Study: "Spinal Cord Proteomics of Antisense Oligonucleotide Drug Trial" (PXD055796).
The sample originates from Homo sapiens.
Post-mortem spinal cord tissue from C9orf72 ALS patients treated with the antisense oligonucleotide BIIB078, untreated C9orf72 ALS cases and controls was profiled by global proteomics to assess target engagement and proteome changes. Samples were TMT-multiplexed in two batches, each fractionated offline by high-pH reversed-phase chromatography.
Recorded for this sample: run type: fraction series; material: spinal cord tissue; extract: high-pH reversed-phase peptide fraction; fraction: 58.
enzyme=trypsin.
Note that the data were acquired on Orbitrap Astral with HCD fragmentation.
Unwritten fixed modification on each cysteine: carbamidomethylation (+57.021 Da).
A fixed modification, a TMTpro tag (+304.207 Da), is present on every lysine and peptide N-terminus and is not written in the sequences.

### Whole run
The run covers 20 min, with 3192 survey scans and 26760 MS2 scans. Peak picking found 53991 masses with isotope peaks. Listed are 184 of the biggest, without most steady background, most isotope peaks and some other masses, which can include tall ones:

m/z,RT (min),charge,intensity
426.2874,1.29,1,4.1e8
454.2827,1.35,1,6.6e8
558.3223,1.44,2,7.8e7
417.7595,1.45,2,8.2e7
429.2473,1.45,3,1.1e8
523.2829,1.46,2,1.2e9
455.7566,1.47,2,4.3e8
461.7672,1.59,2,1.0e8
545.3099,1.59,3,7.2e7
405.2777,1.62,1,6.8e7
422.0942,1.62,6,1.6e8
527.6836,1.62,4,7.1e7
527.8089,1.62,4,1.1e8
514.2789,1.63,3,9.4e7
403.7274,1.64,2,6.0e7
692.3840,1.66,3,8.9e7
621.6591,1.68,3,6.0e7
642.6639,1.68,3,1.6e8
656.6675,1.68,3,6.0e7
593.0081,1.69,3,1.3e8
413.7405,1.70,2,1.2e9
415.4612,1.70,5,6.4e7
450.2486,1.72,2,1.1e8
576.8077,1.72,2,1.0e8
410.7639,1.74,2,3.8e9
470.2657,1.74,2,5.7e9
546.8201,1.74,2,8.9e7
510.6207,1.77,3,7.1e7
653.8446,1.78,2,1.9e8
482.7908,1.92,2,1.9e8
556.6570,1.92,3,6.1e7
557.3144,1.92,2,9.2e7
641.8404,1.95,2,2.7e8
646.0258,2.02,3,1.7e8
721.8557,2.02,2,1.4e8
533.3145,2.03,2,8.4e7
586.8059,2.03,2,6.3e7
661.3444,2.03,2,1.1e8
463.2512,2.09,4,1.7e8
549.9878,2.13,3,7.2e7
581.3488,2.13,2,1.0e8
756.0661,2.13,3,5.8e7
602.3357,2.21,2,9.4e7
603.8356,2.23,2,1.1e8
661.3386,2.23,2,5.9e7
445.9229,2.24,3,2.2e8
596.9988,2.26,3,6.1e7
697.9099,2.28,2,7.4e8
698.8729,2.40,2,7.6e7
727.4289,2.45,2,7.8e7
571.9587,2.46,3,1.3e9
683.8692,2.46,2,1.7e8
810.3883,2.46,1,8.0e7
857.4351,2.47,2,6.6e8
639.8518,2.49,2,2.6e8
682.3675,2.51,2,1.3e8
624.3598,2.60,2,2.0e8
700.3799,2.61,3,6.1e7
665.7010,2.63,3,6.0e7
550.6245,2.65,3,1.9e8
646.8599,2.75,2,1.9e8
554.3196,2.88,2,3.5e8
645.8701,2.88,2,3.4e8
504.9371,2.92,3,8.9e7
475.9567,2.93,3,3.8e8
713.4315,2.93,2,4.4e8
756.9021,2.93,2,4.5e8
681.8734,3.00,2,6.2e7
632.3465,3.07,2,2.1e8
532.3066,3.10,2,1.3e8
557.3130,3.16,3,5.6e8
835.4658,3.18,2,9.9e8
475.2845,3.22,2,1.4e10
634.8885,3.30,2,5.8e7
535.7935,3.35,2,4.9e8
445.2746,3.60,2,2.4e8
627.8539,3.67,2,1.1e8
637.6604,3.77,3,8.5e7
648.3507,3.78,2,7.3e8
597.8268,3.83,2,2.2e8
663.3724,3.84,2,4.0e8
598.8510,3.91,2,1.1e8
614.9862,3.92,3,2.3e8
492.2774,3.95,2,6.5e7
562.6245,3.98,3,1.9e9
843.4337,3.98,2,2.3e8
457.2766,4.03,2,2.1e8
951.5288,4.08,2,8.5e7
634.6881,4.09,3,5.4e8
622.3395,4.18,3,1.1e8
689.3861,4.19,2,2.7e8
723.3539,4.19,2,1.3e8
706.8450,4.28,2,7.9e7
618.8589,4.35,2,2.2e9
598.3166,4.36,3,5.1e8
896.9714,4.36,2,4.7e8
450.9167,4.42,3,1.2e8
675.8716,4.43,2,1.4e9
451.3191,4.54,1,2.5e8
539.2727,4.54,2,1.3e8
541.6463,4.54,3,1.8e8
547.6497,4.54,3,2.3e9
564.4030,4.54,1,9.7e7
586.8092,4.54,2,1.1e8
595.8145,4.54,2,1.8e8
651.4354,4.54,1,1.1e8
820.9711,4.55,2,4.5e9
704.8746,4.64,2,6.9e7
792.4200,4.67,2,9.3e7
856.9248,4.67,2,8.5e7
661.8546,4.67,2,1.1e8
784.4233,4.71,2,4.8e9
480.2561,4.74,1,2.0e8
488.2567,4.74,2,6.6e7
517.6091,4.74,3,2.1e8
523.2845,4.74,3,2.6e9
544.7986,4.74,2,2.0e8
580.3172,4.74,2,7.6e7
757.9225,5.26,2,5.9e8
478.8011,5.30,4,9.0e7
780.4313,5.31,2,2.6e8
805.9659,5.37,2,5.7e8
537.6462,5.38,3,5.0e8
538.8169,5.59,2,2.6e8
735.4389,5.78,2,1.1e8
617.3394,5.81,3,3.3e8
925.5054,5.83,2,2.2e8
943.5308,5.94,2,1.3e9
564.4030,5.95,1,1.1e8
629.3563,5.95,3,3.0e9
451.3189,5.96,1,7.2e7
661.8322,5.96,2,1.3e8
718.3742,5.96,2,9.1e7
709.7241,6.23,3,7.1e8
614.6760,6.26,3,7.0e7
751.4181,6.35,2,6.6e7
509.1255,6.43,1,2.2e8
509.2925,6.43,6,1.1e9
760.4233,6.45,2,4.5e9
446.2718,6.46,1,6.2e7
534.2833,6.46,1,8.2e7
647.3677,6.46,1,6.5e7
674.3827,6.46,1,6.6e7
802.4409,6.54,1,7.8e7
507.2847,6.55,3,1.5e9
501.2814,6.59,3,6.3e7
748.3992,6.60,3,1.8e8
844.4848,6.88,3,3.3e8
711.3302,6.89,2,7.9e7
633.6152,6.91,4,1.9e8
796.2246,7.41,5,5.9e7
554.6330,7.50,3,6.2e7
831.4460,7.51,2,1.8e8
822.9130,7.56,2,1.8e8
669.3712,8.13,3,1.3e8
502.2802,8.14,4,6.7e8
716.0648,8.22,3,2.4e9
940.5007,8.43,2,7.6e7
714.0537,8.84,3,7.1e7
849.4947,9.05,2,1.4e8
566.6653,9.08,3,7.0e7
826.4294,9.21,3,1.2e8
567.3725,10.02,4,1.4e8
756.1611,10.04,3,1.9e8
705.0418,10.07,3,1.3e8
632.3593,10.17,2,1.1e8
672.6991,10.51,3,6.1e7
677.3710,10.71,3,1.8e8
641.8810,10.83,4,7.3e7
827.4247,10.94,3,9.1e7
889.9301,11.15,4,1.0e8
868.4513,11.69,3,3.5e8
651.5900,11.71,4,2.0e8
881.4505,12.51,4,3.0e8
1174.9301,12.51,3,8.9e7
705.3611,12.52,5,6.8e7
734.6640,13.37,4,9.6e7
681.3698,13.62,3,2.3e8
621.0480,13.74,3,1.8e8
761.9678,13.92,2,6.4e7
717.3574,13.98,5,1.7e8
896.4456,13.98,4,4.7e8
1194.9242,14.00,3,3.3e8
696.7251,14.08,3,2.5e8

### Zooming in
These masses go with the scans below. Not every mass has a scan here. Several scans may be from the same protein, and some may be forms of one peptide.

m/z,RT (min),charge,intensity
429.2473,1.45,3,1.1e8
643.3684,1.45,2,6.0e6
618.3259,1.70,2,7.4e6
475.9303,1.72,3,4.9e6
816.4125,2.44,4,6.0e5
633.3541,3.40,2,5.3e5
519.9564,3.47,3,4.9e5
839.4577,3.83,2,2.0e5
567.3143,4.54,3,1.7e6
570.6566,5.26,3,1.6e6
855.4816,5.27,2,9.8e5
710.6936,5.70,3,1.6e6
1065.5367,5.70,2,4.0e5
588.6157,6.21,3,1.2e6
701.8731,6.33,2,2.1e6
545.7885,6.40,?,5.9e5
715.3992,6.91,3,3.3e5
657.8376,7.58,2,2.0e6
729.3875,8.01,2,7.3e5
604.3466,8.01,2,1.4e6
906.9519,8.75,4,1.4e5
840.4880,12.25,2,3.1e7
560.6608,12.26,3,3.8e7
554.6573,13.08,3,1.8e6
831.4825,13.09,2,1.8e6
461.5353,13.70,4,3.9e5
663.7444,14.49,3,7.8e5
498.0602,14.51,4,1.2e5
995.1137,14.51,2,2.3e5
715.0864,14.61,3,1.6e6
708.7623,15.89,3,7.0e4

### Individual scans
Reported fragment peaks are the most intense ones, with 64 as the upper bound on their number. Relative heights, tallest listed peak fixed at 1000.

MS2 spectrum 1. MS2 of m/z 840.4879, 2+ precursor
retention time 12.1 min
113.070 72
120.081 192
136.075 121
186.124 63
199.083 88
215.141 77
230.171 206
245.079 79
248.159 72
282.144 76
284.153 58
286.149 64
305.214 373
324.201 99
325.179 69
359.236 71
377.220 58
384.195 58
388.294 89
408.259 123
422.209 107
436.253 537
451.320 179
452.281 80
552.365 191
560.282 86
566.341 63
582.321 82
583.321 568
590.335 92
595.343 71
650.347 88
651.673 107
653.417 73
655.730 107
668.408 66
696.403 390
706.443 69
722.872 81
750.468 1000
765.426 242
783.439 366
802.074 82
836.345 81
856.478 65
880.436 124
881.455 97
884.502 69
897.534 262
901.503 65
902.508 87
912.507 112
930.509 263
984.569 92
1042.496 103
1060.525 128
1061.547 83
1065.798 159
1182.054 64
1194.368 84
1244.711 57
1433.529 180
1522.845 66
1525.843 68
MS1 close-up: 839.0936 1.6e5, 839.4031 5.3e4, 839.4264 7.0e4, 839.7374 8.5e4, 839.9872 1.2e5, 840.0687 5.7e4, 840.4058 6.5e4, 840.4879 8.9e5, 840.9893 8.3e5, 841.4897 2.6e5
Top candidate: MFLSFPTTK
Assignment confidence: 0.99
From: Hemoglobin subunit alpha (HBA1, P69905) (or a close relative)
Peak annotations: imm. F 120.08, cleaved tag 305.21, a1 408.26, b1 436.25, y1 451.32, y2 552.37, b2 583.32, y3 653.42, a3 668.41, b3 696.40, y4 750.47, b4-H2O 765.43, b4 783.44, y5 897.53, a5 902.51, b5-H2O 912.51, b5 930.51, y6 984.57, y8 1244.71

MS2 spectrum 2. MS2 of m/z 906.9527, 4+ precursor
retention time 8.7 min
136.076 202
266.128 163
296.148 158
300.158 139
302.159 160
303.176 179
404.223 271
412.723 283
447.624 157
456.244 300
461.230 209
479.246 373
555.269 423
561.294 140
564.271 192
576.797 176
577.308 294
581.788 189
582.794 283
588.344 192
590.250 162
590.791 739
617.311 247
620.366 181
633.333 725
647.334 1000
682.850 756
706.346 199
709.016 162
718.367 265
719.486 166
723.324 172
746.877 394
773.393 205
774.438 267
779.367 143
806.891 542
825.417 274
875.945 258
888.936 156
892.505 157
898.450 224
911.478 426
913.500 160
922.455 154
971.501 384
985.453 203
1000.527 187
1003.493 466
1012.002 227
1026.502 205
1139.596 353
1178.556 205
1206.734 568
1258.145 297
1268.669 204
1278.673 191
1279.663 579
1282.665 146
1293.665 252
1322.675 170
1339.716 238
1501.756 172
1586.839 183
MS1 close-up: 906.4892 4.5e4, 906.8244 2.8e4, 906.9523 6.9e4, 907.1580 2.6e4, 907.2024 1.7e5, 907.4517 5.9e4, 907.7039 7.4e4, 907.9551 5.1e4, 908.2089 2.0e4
Top candidate: DRETDTSALAAGSSQEVTYAQLDHWALTQR
Assignment confidence: 0.99
From: Leukocyte-associated immunoglobulin-like receptor 1 (LAIR1, Q6GTX8)
Peak annotations: imm. Y 136.08, y2 303.18, y3 404.22, y7²⁺ 456.24, b5²⁺ 461.23, b7²⁺ 555.27, y9-H2O²⁺ 561.29, b8-H2O²⁺ 581.79, y5 588.34, b8²⁺ 590.79, b9²⁺ 647.33, b10²⁺ 682.85, b11²⁺ 718.37, b12²⁺ 746.88, b15-H2O²⁺ 888.94, y7 911.48, b17-NH3²⁺ 1003.49, b17²⁺ 1012.00, y8 1026.50, y9 1139.60, b9 1293.67, y12 1501.76

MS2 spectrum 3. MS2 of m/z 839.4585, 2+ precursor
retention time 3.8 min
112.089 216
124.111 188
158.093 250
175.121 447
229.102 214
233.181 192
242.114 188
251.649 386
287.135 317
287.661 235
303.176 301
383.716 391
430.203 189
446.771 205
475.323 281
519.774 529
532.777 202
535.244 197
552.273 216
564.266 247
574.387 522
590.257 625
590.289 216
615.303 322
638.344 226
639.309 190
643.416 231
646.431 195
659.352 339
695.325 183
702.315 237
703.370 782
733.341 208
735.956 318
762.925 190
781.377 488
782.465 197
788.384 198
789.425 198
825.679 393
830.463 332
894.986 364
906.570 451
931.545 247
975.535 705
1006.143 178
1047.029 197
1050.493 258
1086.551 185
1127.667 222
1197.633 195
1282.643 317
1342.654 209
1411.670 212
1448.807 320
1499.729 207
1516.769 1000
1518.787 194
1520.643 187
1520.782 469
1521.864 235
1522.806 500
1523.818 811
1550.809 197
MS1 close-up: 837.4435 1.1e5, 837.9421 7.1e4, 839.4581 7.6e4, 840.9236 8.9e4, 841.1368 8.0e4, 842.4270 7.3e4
Top candidate: GIVSAQDASLQER
Assignment confidence: 0.90
From: Centriolar coiled-coil protein of 110 kDa (CCP110, O43303)
Peak annotations: y1-NH3 158.09, y1 175.12, y2-NH3 287.14, b2 475.32, b3 574.39, y5-NH3 615.30, b4-H2O 643.42, y6 703.37, prec-H2O²⁺ 830.46, b7 975.54

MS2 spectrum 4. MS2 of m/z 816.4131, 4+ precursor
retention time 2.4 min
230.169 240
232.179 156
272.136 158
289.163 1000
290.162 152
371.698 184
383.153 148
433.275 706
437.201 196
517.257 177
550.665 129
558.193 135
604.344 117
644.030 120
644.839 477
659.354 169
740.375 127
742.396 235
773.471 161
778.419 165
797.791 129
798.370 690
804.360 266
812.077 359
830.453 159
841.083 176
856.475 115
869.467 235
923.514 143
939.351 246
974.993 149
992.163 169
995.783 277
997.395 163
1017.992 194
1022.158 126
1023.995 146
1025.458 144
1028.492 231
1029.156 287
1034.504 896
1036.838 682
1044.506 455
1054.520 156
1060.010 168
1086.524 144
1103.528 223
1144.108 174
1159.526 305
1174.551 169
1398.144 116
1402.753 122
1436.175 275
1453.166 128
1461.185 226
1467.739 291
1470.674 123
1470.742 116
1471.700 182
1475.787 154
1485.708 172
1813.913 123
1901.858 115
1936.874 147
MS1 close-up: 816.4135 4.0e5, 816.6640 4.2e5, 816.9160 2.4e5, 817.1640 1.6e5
Top candidate: GMKDDKEEEEDGTGSPQLN[+0.9840]NR
Assignment confidence: 0.45
From: Beta-arrestin-1 (ARRB1, P49407), if the peptide is right
Peak annotations: y2-NH3 272.14, y2 289.16, y6²⁺ 371.70, b11³⁺ 740.38, y6 742.40, b14³⁺ 812.08, b15³⁺ 841.08, b8²⁺ 923.51, b19³⁺ 992.16, y10 1044.51, y16²⁺ 1054.52, y17-NH3²⁺ 1103.53, y11 1159.53

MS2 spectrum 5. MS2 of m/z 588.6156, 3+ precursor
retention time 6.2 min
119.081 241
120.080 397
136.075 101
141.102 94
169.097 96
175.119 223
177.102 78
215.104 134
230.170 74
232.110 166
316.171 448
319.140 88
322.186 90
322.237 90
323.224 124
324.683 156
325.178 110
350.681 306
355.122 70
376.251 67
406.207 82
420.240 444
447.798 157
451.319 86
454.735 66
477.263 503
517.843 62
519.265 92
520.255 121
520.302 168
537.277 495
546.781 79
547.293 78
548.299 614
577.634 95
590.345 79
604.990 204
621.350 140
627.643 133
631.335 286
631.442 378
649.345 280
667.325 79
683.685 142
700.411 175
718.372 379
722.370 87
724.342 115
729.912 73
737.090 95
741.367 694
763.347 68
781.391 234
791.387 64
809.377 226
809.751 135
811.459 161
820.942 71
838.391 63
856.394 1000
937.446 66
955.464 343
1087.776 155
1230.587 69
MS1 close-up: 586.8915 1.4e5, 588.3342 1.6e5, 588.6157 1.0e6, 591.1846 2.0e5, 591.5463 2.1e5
Top candidate: N[+0.9840]GATCVDGFNTFR
Assignment confidence: 0.99
From: Versican core protein (VCAN, P13611)
Peak annotations: imm. F 120.08, y1 175.12, int VD 215.10, int GFN 319.14, y2 322.19, y3-NH3 406.21, b1 420.24, b2 477.26, y4-H2O 519.27, y4-NH3 520.26, a3 520.30, y4 537.28, b3 548.30, a4 621.35, b4-H2O 631.34, b4 649.35, y5-NH3 667.33, y6-NH3 724.34, y6 741.37, b5 809.38, y7-H2O 838.39, y7 856.39, y8-H2O 937.45, y8 955.46

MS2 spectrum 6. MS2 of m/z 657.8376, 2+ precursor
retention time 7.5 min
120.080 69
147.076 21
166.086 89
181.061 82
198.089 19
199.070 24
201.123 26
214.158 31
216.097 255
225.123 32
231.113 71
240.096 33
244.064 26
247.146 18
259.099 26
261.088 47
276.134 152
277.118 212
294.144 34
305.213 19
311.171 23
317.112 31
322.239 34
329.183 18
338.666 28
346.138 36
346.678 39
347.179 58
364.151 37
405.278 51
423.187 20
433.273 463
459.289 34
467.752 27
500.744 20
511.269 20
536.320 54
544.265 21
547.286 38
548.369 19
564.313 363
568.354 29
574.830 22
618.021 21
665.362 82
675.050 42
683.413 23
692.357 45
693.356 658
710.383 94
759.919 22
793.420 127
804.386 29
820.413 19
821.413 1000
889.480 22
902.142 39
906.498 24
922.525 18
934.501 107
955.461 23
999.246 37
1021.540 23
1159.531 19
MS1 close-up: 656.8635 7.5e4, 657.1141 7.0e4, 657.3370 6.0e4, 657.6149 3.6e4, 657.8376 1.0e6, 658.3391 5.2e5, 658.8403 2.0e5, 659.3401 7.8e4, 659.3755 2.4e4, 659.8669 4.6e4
Top candidate: QMEQISQF
Assignment confidence: 0.99
From: Transgelin-2 (TAGLN2, P37802) (or a close relative)
Peak annotations: imm. F 120.08, y1 166.09, int SQ-H2O 198.09, int IS 201.12, int SQ 216.10, int ME 261.09, y2-H2O 276.13, y2-NH3 277.12, y2 294.14, cleaved tag 305.21, int QIS-H2O 311.17, int QIS 329.18, y3-NH3 364.15, a1 405.28, b1 433.27, a2 536.32, b2-NH3 547.29, b2 564.31, a3 665.36, b3 693.36, a4 793.42, b4-NH3 804.39, b4 821.41, a5 906.50, b5 934.50

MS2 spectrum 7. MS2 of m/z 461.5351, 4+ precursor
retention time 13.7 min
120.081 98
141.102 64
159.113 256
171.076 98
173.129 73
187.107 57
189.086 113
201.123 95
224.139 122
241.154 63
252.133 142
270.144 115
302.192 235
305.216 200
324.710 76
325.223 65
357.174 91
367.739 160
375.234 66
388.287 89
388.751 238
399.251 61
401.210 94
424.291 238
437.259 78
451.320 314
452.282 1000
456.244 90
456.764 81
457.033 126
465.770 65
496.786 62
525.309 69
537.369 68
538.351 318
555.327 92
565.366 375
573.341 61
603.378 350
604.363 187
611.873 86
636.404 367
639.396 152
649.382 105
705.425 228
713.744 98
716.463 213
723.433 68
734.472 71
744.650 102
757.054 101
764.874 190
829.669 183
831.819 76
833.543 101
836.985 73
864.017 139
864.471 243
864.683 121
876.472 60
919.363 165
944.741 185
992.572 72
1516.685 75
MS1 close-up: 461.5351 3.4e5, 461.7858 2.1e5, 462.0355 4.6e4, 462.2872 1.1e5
Top candidate: not identified

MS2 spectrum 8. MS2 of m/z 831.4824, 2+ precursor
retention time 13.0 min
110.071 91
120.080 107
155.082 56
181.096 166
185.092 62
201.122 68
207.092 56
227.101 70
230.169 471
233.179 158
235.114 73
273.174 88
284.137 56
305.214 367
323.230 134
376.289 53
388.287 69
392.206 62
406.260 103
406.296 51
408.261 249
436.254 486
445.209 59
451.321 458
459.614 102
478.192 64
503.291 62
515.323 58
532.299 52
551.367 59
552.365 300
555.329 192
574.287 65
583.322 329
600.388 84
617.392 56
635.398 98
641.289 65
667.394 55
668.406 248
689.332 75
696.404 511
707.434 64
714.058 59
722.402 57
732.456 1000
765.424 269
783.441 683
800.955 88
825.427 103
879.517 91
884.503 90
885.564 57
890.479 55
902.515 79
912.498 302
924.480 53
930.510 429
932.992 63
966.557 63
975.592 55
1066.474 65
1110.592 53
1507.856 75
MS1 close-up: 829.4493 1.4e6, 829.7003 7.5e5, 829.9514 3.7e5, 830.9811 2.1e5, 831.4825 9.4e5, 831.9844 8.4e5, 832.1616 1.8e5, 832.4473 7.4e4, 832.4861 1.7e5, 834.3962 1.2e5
Relative to scan 1, this peptide measures about 18.01 Da lighter. The peaks in common include that scan's b1, b2, b3, b4, b5, y1 and y2. Moved by the same mass: scan 1's y3 to 635.40, y4 to 732.46, y5 to 879.52, y6 to 966.56.
Top candidate: MFLSFPT[-18.0106]TK
Assignment confidence: 0.90
From: Hemoglobin subunit alpha (HBA1, P69905) (or a close relative)
Peak annotations: imm. F 120.08, int PT[-18.0106] 181.10, int T[-18.0106]T 185.09, int LS 201.12, cleaved tag 305.21, a1 408.26, b1 436.25, y1 451.32, y2 552.37, a2 555.33, b2 583.32, y3-H2O 617.39, y3 635.40, a3 668.41, b3 696.40, y4 732.46, b4-H2O 765.42, b4 783.44, y5 879.52, a5 902.52, b5-H2O 912.50, b5 930.51, y6 966.56, b7 1110.59

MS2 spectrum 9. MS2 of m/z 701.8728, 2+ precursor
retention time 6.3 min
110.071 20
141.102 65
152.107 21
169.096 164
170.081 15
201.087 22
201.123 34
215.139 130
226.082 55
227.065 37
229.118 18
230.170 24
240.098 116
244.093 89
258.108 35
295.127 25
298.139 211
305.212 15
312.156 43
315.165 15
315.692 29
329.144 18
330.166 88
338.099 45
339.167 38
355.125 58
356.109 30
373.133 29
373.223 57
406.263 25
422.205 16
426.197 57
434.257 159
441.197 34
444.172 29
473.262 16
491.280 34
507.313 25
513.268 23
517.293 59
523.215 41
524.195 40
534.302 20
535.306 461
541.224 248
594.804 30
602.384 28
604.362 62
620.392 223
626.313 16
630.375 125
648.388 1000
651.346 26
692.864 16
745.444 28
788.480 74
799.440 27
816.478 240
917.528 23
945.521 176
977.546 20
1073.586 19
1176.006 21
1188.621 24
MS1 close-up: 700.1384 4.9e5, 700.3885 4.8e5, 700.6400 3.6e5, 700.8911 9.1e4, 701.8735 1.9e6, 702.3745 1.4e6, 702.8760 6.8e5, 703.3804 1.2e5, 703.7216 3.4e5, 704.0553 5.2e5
Top candidate: no confident match

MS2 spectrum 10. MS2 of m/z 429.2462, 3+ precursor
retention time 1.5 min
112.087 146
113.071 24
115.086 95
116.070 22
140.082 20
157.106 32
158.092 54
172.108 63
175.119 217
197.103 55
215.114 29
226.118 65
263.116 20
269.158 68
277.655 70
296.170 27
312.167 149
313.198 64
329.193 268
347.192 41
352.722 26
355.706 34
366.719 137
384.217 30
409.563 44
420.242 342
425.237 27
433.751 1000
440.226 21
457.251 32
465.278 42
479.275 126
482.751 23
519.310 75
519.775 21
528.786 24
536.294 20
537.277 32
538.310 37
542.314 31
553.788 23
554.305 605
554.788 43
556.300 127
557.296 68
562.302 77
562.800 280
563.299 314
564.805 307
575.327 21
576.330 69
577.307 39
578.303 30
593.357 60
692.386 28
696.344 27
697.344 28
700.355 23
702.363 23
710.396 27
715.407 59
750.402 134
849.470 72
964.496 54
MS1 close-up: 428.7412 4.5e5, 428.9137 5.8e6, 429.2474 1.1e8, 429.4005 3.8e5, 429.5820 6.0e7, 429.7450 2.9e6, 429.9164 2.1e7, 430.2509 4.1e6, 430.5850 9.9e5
Top candidate: DVGRPQPGR
Assignment confidence: 0.99
From: Transgelin-2 (TAGLN2, P37802)
Peak annotations: imm. R-NH3 112.09, y1-H2O 157.11, y1-NH3 158.09, y1 175.12, y2-NH3 215.11, int PQ 226.12, y5²⁺ 277.66, y3-NH3 312.17, int VGR 313.20, y3 329.19, y6-NH3²⁺ 347.19, y6²⁺ 355.71, b4²⁺ 366.72, y7²⁺ 384.22, b1 420.24, y8-NH3²⁺ 425.24, y8²⁺ 433.75, y4-NH3 440.23, y4 457.25, b6²⁺ 479.28, b2 519.31, y5-NH3 537.28, y5 554.31, b3 576.33, b4-NH3 715.41, y7-NH3 750.40, y8-NH3 849.47

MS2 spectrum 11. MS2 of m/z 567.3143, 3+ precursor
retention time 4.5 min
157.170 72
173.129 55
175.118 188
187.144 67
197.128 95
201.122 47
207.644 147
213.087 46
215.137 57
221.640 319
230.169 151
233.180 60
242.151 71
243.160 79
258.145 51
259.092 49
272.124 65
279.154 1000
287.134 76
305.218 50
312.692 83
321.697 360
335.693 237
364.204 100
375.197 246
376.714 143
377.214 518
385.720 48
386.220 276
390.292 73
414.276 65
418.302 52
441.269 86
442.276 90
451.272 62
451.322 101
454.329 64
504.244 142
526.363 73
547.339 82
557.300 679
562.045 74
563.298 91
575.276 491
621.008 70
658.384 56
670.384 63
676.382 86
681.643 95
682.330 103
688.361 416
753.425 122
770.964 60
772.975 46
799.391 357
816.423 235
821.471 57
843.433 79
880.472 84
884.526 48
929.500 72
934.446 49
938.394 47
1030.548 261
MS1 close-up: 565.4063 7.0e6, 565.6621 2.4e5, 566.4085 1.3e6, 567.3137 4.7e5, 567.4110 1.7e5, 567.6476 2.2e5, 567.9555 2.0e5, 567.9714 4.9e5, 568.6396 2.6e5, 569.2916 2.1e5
Top candidate: HDITLQLAEAER
Assignment confidence: 0.99
From: Leucine zipper protein 1 (LUZP1, Q86V48)
Peak annotations: y1 175.12, int IT-CO 187.14, int IT-H2O 197.13, int IT 215.14, b1²⁺ 221.64, int LQ 242.15, int AEA 272.12, b2²⁺ 279.15, y2-NH3 287.13, b3²⁺ 335.69, y3 375.20, b4-H2O²⁺ 377.21, b4²⁺ 386.22, a1 414.28, b1 442.28, y4 504.24, b2 557.30, y5 575.28, b3 670.38, y6 688.36, b4-H2O 753.43, y7-NH3 799.39, y7 816.42, b5 884.53, y8 929.50, y9 1030.55

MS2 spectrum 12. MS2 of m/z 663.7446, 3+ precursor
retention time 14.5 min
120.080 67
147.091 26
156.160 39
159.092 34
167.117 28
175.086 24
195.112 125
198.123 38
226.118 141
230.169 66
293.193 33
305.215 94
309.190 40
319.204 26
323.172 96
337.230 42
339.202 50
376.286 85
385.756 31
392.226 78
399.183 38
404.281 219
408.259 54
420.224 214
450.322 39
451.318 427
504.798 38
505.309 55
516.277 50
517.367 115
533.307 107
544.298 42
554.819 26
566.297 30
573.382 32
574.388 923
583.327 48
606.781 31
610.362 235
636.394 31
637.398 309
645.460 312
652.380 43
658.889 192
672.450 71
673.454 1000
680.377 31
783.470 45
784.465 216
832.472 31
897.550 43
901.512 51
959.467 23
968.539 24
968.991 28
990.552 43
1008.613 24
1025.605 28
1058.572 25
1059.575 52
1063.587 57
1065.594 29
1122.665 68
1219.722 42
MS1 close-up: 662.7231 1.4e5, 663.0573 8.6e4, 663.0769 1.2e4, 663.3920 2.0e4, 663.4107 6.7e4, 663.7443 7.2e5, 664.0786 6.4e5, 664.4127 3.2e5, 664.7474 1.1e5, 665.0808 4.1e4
Top candidate: VLGVPPPQIFWK
Assignment confidence: 0.99
From: Palladin (PALLD, Q8WX93)
Peak annotations: imm. F 120.08, imm. W 159.09, int PP-CO 167.12, int PP 195.11, int PQ-CO 198.12, int PQ 226.12, cleaved tag 305.22, y2²⁺ 319.20, int PPQ 323.17, int PQI 339.20, a1 376.29, b1 404.28, int PPPQ 420.22, y1 451.32, y5-NH3²⁺ 504.80, b2 517.37, int PPPQI 533.31, b3 574.39, int PPQIF 583.33, y7²⁺ 610.36, y2 637.40, a4 645.46, y8²⁺ 658.89, b4 673.45, int PPPQIF 680.38, y3 784.47, y4 897.55, y5 1025.61, y6 1122.67, y7 1219.72

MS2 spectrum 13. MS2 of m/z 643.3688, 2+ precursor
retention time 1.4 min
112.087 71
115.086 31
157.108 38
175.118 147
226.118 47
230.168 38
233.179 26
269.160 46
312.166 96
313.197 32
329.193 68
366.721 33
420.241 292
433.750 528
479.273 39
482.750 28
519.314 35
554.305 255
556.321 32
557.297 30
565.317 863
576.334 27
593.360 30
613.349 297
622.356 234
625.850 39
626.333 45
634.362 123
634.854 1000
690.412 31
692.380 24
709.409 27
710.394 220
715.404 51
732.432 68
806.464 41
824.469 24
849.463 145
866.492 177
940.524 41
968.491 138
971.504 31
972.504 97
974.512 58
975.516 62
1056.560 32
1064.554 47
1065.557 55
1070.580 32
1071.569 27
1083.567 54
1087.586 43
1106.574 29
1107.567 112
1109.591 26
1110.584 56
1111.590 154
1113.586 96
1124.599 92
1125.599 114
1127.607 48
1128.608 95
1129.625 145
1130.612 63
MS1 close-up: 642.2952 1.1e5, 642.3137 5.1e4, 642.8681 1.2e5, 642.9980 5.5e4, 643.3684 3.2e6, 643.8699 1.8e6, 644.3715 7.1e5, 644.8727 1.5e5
Same neutral mass as scan 10, at another charge and at about the same time. Recurring here: scan 10's b2, b3, b4²⁺, b6²⁺, y1, y3, y5 and y8²⁺.
Top candidate: DVGRPQPGR
Assignment confidence: 0.99
From: Transgelin-2 (TAGLN2, P37802)
Peak annotations: imm. R-NH3 112.09, y1-H2O 157.11, y1 175.12, int PQ 226.12, y3-NH3 312.17, int VGR 313.20, y3 329.19, b4²⁺ 366.72, b1 420.24, y8²⁺ 433.75, b6²⁺ 479.27, b2 519.31, y5 554.31, b8²⁺ 556.32, b3 576.33, prec-H2O²⁺ 634.36, prec-NH3²⁺ 634.85, y6 710.39, b4-NH3 715.40, b4 732.43, y8-NH3 849.46, y8 866.49, b6-NH3 940.52

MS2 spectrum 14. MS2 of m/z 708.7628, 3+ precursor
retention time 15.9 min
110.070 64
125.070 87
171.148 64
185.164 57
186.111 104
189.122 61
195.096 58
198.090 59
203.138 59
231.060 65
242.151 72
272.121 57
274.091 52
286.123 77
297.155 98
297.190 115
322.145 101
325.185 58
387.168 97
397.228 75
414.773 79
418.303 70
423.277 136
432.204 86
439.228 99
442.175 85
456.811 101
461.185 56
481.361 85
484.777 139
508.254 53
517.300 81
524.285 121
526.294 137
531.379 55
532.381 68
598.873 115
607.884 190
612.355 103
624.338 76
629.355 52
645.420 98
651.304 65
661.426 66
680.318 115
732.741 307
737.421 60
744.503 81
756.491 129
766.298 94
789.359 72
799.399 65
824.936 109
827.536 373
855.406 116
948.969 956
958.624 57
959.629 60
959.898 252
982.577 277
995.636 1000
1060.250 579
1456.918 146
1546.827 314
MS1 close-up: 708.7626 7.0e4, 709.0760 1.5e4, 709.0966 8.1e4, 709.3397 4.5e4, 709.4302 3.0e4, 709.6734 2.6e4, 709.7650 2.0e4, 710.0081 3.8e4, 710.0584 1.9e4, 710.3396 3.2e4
Top candidate: LLGGVTIAQGGVLPNIQAV
Assignment confidence: 0.75
From: Histone H2A type 1-A (H2AC1, Q96QV6) (or a close relative), if the peptide is right
Peak annotations: y2 189.12, b1 418.30, b2 531.38, y6-NH3 624.34, b4 645.42, y7-NH3 737.42, b5 744.50, b6-H2O 827.54, b7 958.62, b7 13C 959.63

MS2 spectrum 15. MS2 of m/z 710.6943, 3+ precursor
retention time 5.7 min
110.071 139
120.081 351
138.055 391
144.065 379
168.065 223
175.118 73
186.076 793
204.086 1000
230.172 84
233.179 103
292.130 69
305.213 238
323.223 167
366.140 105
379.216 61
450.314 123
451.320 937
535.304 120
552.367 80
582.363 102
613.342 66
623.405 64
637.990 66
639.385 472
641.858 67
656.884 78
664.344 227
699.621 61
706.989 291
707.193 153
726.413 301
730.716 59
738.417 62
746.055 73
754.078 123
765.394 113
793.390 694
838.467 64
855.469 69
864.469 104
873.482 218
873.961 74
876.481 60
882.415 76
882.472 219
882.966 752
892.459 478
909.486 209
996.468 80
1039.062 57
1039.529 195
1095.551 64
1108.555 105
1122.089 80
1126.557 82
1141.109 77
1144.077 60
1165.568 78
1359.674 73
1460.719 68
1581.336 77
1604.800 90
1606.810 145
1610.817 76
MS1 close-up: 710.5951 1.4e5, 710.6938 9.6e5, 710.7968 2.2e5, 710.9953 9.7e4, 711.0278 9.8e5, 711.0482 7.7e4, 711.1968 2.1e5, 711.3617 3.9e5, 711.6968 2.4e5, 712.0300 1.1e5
Top candidate: TEEEVFSGMK and O-linked sugar of composition HexNAc1Hex1 (+365.132 Da), position not fixed by the fragments
Assignment confidence: 0.90
From: Versican core protein (VCAN, P13611)
Peak annotations: imm. F 120.08, HexNAc fragment 138.06, HexNAc fragment 144.07, HexNAc-2H2O 168.07, HexNAc-H2O 186.08, HexNAc 204.09, int FSG 292.13, cleaved tag 305.21, HexHexNAc 366.14, y1 451.32, b2 535.30, y2 582.36, y3 639.39, b3 664.34, y4 726.41, a4 765.39, b4 793.39, y5-H2O 855.47, a5 864.47, y5 873.48, Y0²⁺ 882.97, b5 892.46, b6 1039.53, b7-H2O 1108.56, b7 1126.56, b8-H2O 1165.57, y9 1359.67

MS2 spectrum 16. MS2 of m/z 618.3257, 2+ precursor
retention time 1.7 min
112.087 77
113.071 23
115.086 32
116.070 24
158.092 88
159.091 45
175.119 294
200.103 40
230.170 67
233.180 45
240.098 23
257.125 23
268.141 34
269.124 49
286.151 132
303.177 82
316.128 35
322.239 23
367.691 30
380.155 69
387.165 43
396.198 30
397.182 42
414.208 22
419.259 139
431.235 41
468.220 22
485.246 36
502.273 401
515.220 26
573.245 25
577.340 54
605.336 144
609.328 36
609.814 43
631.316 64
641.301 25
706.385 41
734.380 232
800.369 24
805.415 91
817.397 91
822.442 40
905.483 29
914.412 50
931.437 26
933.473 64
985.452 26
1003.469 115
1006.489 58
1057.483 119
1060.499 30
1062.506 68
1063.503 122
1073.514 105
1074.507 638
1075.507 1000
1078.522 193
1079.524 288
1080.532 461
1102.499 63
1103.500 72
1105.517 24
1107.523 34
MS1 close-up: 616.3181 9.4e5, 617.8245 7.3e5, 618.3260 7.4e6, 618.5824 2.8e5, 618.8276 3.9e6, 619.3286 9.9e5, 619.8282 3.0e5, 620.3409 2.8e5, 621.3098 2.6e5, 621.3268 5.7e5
Top candidate: NWEAQQR
Assignment confidence: 0.99
From: Septin-7 (SEPTIN7, Q16181)
Peak annotations: imm. R-NH3 112.09, y1-NH3 158.09, imm. W 159.09, y1 175.12, y2-NH3 286.15, y2 303.18, int WEA 387.17, y3-NH3 414.21, b1 419.26, y3 431.24, y4-NH3 485.25, y4 502.27, a2 577.34, b2 605.34, prec-NH3²⁺ 609.81, y5 631.32, a3 706.39, b3 734.38, y6-NH3 800.37, b4 805.42, y6 817.40, a5 905.48, b5 933.47

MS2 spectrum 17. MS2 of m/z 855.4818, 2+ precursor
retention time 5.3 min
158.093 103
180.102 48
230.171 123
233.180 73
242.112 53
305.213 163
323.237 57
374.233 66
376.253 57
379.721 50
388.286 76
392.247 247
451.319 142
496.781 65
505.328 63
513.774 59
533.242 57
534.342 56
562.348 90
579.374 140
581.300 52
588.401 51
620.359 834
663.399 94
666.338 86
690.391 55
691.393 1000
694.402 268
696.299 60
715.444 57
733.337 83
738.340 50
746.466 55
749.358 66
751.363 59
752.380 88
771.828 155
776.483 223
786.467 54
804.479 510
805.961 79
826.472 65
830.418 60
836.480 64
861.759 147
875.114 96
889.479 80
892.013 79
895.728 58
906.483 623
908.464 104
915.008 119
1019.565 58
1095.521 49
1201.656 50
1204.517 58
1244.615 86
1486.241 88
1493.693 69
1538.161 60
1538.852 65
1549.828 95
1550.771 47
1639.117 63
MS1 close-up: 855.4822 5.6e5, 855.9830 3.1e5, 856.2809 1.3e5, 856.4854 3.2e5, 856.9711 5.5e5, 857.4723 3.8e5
Top candidate: SIDAIPDN[+0.9840]QK
Assignment confidence: 0.98
From: Isoform 2 of F-actin-capping protein subunit beta (CAPZB, P47756-1)
Peak annotations: cleaved tag 305.21, b1 392.25, y1 451.32, b2 505.33, y2-NH3 562.35, y2 579.37, b3 620.36, a4 663.40, b4 691.39, y3 694.40, a5 776.48, b5-H2O 786.47, b5 804.48, y5 906.48, y6 1019.57

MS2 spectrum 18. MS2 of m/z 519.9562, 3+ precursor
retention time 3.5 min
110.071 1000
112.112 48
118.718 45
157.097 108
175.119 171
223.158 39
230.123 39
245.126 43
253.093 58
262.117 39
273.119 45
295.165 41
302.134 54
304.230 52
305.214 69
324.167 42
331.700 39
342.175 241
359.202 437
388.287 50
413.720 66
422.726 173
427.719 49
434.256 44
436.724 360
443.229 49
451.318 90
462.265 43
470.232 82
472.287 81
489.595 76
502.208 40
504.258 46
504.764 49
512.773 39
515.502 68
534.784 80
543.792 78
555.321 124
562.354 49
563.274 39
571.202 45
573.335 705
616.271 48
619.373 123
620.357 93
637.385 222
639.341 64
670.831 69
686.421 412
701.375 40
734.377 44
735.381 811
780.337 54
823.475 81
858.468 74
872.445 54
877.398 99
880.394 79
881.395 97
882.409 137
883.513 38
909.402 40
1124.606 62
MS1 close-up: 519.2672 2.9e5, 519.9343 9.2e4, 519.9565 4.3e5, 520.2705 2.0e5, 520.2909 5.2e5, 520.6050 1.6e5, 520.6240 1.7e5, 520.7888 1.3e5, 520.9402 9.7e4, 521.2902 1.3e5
Top candidate: ESVDHLTIPSR
Assignment confidence: 0.99
From: Isoleucine--tRNA ligase, cytoplasmic (IARS1, P41252)
Peak annotations: imm. H 110.07, y1 175.12, y2-NH3 245.13, int DH 253.09, int SVD 302.13, cleaved tag 305.21, y3-NH3 342.18, y3 359.20, b5-H2O²⁺ 427.72, b1 434.26, b5²⁺ 436.72, y4 472.29, b7-H2O²⁺ 534.78, b7²⁺ 543.79, y5-H2O 555.32, y5 573.34, b3 620.36, y6 686.42, b4 735.38, y7 823.48, b5 872.45, y10 1124.61

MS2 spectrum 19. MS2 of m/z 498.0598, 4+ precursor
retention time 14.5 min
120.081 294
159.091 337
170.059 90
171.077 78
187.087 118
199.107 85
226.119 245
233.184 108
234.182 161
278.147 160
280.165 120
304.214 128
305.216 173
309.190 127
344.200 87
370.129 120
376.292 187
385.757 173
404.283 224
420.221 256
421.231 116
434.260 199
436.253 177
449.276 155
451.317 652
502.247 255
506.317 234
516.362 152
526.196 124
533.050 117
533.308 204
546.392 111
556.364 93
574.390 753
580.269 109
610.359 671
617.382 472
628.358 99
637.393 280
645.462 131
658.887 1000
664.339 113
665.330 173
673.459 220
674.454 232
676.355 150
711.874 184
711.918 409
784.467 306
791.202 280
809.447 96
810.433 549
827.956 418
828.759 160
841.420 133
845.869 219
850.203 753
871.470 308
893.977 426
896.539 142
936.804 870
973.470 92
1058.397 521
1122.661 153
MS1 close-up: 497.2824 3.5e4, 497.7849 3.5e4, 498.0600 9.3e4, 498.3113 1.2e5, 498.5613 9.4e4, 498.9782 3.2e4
The same neutral mass as scan 12, at another charge and at about the same time. Shared peaks include scan 12's b3, b4, y1, y2, y3, y6, y7²⁺ and y8²⁺.
Top candidate: VLGVPPPQIFWK
Assignment confidence: 0.99
From: Palladin (PALLD, Q8WX93)
Peak annotations: imm. F 120.08, imm. W 159.09, cleaved tag 305.22, a1 376.29, b1 404.28, int PPPQ 420.22, int PPQI 436.25, y4²⁺ 449.28, y1 451.32, int PPPQI 533.31, a3 546.39, b3 574.39, y7²⁺ 610.36, y2 637.39, a4 645.46, y8²⁺ 658.89, b4 673.46, y3 784.47, y6 1122.66

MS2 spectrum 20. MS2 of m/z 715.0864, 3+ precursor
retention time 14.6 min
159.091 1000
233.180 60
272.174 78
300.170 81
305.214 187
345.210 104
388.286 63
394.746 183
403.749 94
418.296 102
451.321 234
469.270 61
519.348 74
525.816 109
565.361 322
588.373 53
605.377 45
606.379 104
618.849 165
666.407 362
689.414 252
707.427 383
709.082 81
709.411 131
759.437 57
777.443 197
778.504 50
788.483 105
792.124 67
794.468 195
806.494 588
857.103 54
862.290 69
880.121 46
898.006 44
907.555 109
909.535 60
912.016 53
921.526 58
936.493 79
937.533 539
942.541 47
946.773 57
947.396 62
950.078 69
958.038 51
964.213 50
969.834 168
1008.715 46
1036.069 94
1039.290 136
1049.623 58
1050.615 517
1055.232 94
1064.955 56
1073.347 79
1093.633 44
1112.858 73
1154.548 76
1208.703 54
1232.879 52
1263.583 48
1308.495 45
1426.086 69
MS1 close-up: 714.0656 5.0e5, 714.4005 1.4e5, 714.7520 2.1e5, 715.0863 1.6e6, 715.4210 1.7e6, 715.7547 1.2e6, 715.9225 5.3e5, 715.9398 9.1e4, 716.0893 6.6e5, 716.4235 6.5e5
Top candidate: LTSTVMLWLQTNK
Assignment confidence: 0.99
From: Isoform 2 of F-actin-capping protein subunit beta (CAPZB, P47756-1) (or a close relative)
Peak annotations: imm. W 159.09, int LW-CO 272.17, int LW 300.17, cleaved tag 305.21, b1 418.30, y1 451.32, b2 519.35, y2 565.36, b3-H2O 588.37, b3 606.38, y3 666.41, b4-H2O 689.41, b4 707.43, prec-H2O³⁺ 709.08, prec-NH3³⁺ 709.41, y4-NH3 777.44, a5 778.50, b5-H2O 788.48, y4 794.47, b5 806.49, y5 907.56, a6 909.54, b6 937.53, b7 1050.62, y6 1093.63

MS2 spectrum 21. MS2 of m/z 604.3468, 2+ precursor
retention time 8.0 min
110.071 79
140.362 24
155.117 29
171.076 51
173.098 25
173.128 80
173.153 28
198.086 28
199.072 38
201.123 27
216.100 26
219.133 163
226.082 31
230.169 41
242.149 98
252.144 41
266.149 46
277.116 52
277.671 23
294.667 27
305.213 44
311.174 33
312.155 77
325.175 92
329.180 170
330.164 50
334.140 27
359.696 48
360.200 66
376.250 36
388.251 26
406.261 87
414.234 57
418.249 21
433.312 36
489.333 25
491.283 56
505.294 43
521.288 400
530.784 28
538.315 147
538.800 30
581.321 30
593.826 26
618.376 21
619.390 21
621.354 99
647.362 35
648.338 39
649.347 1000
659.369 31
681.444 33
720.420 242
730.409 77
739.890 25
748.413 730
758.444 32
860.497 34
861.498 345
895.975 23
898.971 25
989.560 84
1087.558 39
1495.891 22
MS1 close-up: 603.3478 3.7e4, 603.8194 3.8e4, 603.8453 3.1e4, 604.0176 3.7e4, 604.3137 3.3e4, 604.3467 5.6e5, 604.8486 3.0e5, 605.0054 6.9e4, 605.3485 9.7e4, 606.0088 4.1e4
Top candidate: TDQVIQSL
Assignment confidence: 0.99
From: Ubiquitin-conjugating enzyme E2 L3 (UBE2L3, P68036) (or a close relative)
Peak annotations: y2-H2O 201.12, y2 219.13, int IQ 242.15, cleaved tag 305.21, y3-H2O 329.18, y3-NH3 330.16, b1 406.26, b2 521.29, a3 621.35, b3 649.35, a4 720.42, b4-H2O 730.41, b4 748.41, b5 861.50, b6 989.56

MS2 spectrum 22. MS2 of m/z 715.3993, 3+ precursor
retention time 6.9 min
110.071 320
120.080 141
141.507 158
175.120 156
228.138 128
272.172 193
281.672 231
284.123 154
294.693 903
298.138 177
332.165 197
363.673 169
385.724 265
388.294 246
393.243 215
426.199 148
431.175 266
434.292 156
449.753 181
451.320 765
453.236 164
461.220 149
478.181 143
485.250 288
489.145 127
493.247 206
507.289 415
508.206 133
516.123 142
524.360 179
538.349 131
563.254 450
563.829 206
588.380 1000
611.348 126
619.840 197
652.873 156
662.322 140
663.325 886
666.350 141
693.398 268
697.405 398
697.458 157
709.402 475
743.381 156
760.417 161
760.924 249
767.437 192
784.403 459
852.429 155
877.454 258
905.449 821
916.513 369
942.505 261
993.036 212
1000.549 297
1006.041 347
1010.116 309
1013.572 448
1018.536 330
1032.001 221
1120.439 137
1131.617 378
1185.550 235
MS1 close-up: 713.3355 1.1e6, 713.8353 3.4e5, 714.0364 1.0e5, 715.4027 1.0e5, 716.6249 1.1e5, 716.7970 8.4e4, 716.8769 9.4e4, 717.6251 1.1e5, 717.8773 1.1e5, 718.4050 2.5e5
Top candidate: GADDIELLPEAQHK
Assignment confidence: 0.99
From: C-1-tetrahydrofolate synthase, cytoplasmic (MTHFD1, P11586)
Peak annotations: imm. H 110.07, y2²⁺ 294.69, int PEA 298.14, y4-NH3²⁺ 385.72, int PEAQ 426.20, y1-NH3 434.29, y5-H2O²⁺ 449.75, y1 451.32, y6²⁺ 507.29, int PEAQH 563.25, y7²⁺ 563.83, y2 588.38, b4 663.33, prec-H2O³⁺ 709.40, a6 877.45, b6 905.45, y5 916.51, y6 1013.57, b7 1018.54, b8 1131.62

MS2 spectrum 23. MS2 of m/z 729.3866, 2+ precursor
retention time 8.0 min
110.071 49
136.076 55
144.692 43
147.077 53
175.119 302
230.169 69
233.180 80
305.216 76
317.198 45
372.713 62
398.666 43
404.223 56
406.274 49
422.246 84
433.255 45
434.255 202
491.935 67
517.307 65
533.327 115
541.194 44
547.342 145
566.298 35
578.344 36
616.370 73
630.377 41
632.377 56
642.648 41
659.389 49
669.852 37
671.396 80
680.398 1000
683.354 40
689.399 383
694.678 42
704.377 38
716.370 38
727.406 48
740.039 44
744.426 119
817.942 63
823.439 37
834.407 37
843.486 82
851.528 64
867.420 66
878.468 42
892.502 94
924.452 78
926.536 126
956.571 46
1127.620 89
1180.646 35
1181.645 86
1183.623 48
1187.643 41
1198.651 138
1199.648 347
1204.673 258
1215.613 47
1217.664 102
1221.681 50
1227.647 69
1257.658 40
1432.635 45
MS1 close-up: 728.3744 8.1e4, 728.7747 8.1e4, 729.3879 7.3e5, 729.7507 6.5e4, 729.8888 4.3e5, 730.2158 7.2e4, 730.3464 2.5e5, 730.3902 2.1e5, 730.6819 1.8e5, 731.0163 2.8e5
Top candidate: ELS[+79.9663]QVLTQR
Assignment confidence: 0.95
From: Isoform 2 of F-actin-capping protein subunit beta (CAPZB, P47756-1)
Peak annotations: y1 175.12, cleaved tag 305.22, y3 404.22, b1 434.26, y4 517.31, b2 547.34, y5 616.37, prec-H3PO4²⁺ 680.40, y6-NH3 727.41, y6 744.43, b5-H3PO4 843.49, y8-H3PO4 926.54, b6-H3PO4 956.57

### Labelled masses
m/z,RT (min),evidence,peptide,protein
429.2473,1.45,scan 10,DVGRPQPGR,TAGLN2
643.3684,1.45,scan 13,DVGRPQPGR,TAGLN2
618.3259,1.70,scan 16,NWEAQQR,SEPTIN7
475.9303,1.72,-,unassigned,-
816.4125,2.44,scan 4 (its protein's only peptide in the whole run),GMKDDKEEEEDGTGSPQLN[+0.9840]NR (only a guess),"ARRB1, if the peptide is right (rests on one peptide)"
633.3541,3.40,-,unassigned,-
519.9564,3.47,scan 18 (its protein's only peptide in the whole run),ESVDHLTIPSR,IARS1 (rests on one peptide)
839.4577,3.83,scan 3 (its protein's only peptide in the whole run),GIVSAQDASLQER,CCP110 (rests on one peptide)
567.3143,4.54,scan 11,HDITLQLAEAER,LUZP1
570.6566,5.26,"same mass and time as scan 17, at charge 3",SIDAIPDN[+0.9840]QK,CAPZB
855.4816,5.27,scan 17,SIDAIPDN[+0.9840]QK,CAPZB
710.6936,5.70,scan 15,TEEEVFSGMK with O-linked sugar of composition HexNAc1Hex1 (+365.132 Da) (unlocalised),VCAN
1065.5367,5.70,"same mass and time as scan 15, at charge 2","TEEEVFSGMK, carrying O-linked sugar of composition HexNAc1Hex1 (+365.132 Da) at an undetermined site",VCAN
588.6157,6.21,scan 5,N[+0.9840]GATCVDGFNTFR,VCAN
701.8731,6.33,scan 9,unassigned,-
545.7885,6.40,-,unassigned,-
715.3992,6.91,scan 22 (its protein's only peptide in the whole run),GADDIELLPEAQHK,MTHFD1 (rests on one peptide)
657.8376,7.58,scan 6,QMEQISQF,TAGLN2 (or a close relative)
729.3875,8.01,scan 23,ELS[+79.9663]QVLTQR,CAPZB
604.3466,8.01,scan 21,TDQVIQSL,UBE2L3 (or a close relative)
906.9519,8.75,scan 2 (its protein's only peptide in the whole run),DRETDTSALAAGSSQEVTYAQLDHWALTQR,LAIR1 (rests on one peptide)
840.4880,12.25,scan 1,MFLSFPTTK,HBA1 (or a close relative)
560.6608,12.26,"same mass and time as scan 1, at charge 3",MFLSFPTTK,HBA1 (or a close relative)
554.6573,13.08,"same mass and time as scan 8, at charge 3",MFLSFPT[-18.0106]TK,HBA1 (or a close relative)
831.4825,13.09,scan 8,MFLSFPT[-18.0106]TK,HBA1 (or a close relative)
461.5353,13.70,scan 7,unassigned,-
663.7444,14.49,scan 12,VLGVPPPQIFWK,PALLD
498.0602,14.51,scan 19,VLGVPPPQIFWK,PALLD
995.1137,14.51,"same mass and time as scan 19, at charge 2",VLGVPPPQIFWK,PALLD
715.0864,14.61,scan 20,LTSTVMLWLQTNK,CAPZB (or a close relative)
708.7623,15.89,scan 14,LLGGVTIAQGGVLPNIQAV (uncertain),"H2AC1 (or a close relative), if the peptide is right"

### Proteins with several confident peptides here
- Scans 5 and 15: 2 peptides of Versican core protein (VCAN, P13611). These scans cover residues 716-725 and 3138-3150 of its 3396 residues.
- Scans 6, 10 and 13: 2 peptides of Transgelin-2 (TAGLN2, P37802). These scans cover residues 41-49 and 89-96 of its 199 residues. 1 of the peptides could also come from a close relative.
- Scans 17, 20 and 23: 3 peptides of Isoform 2 of F-actin-capping protein subunit beta (CAPZB, P47756-1). These scans cover residues 169-181, 245-254 and 261-269 of its 277 residues. 1 of the peptides could also come from a close relative.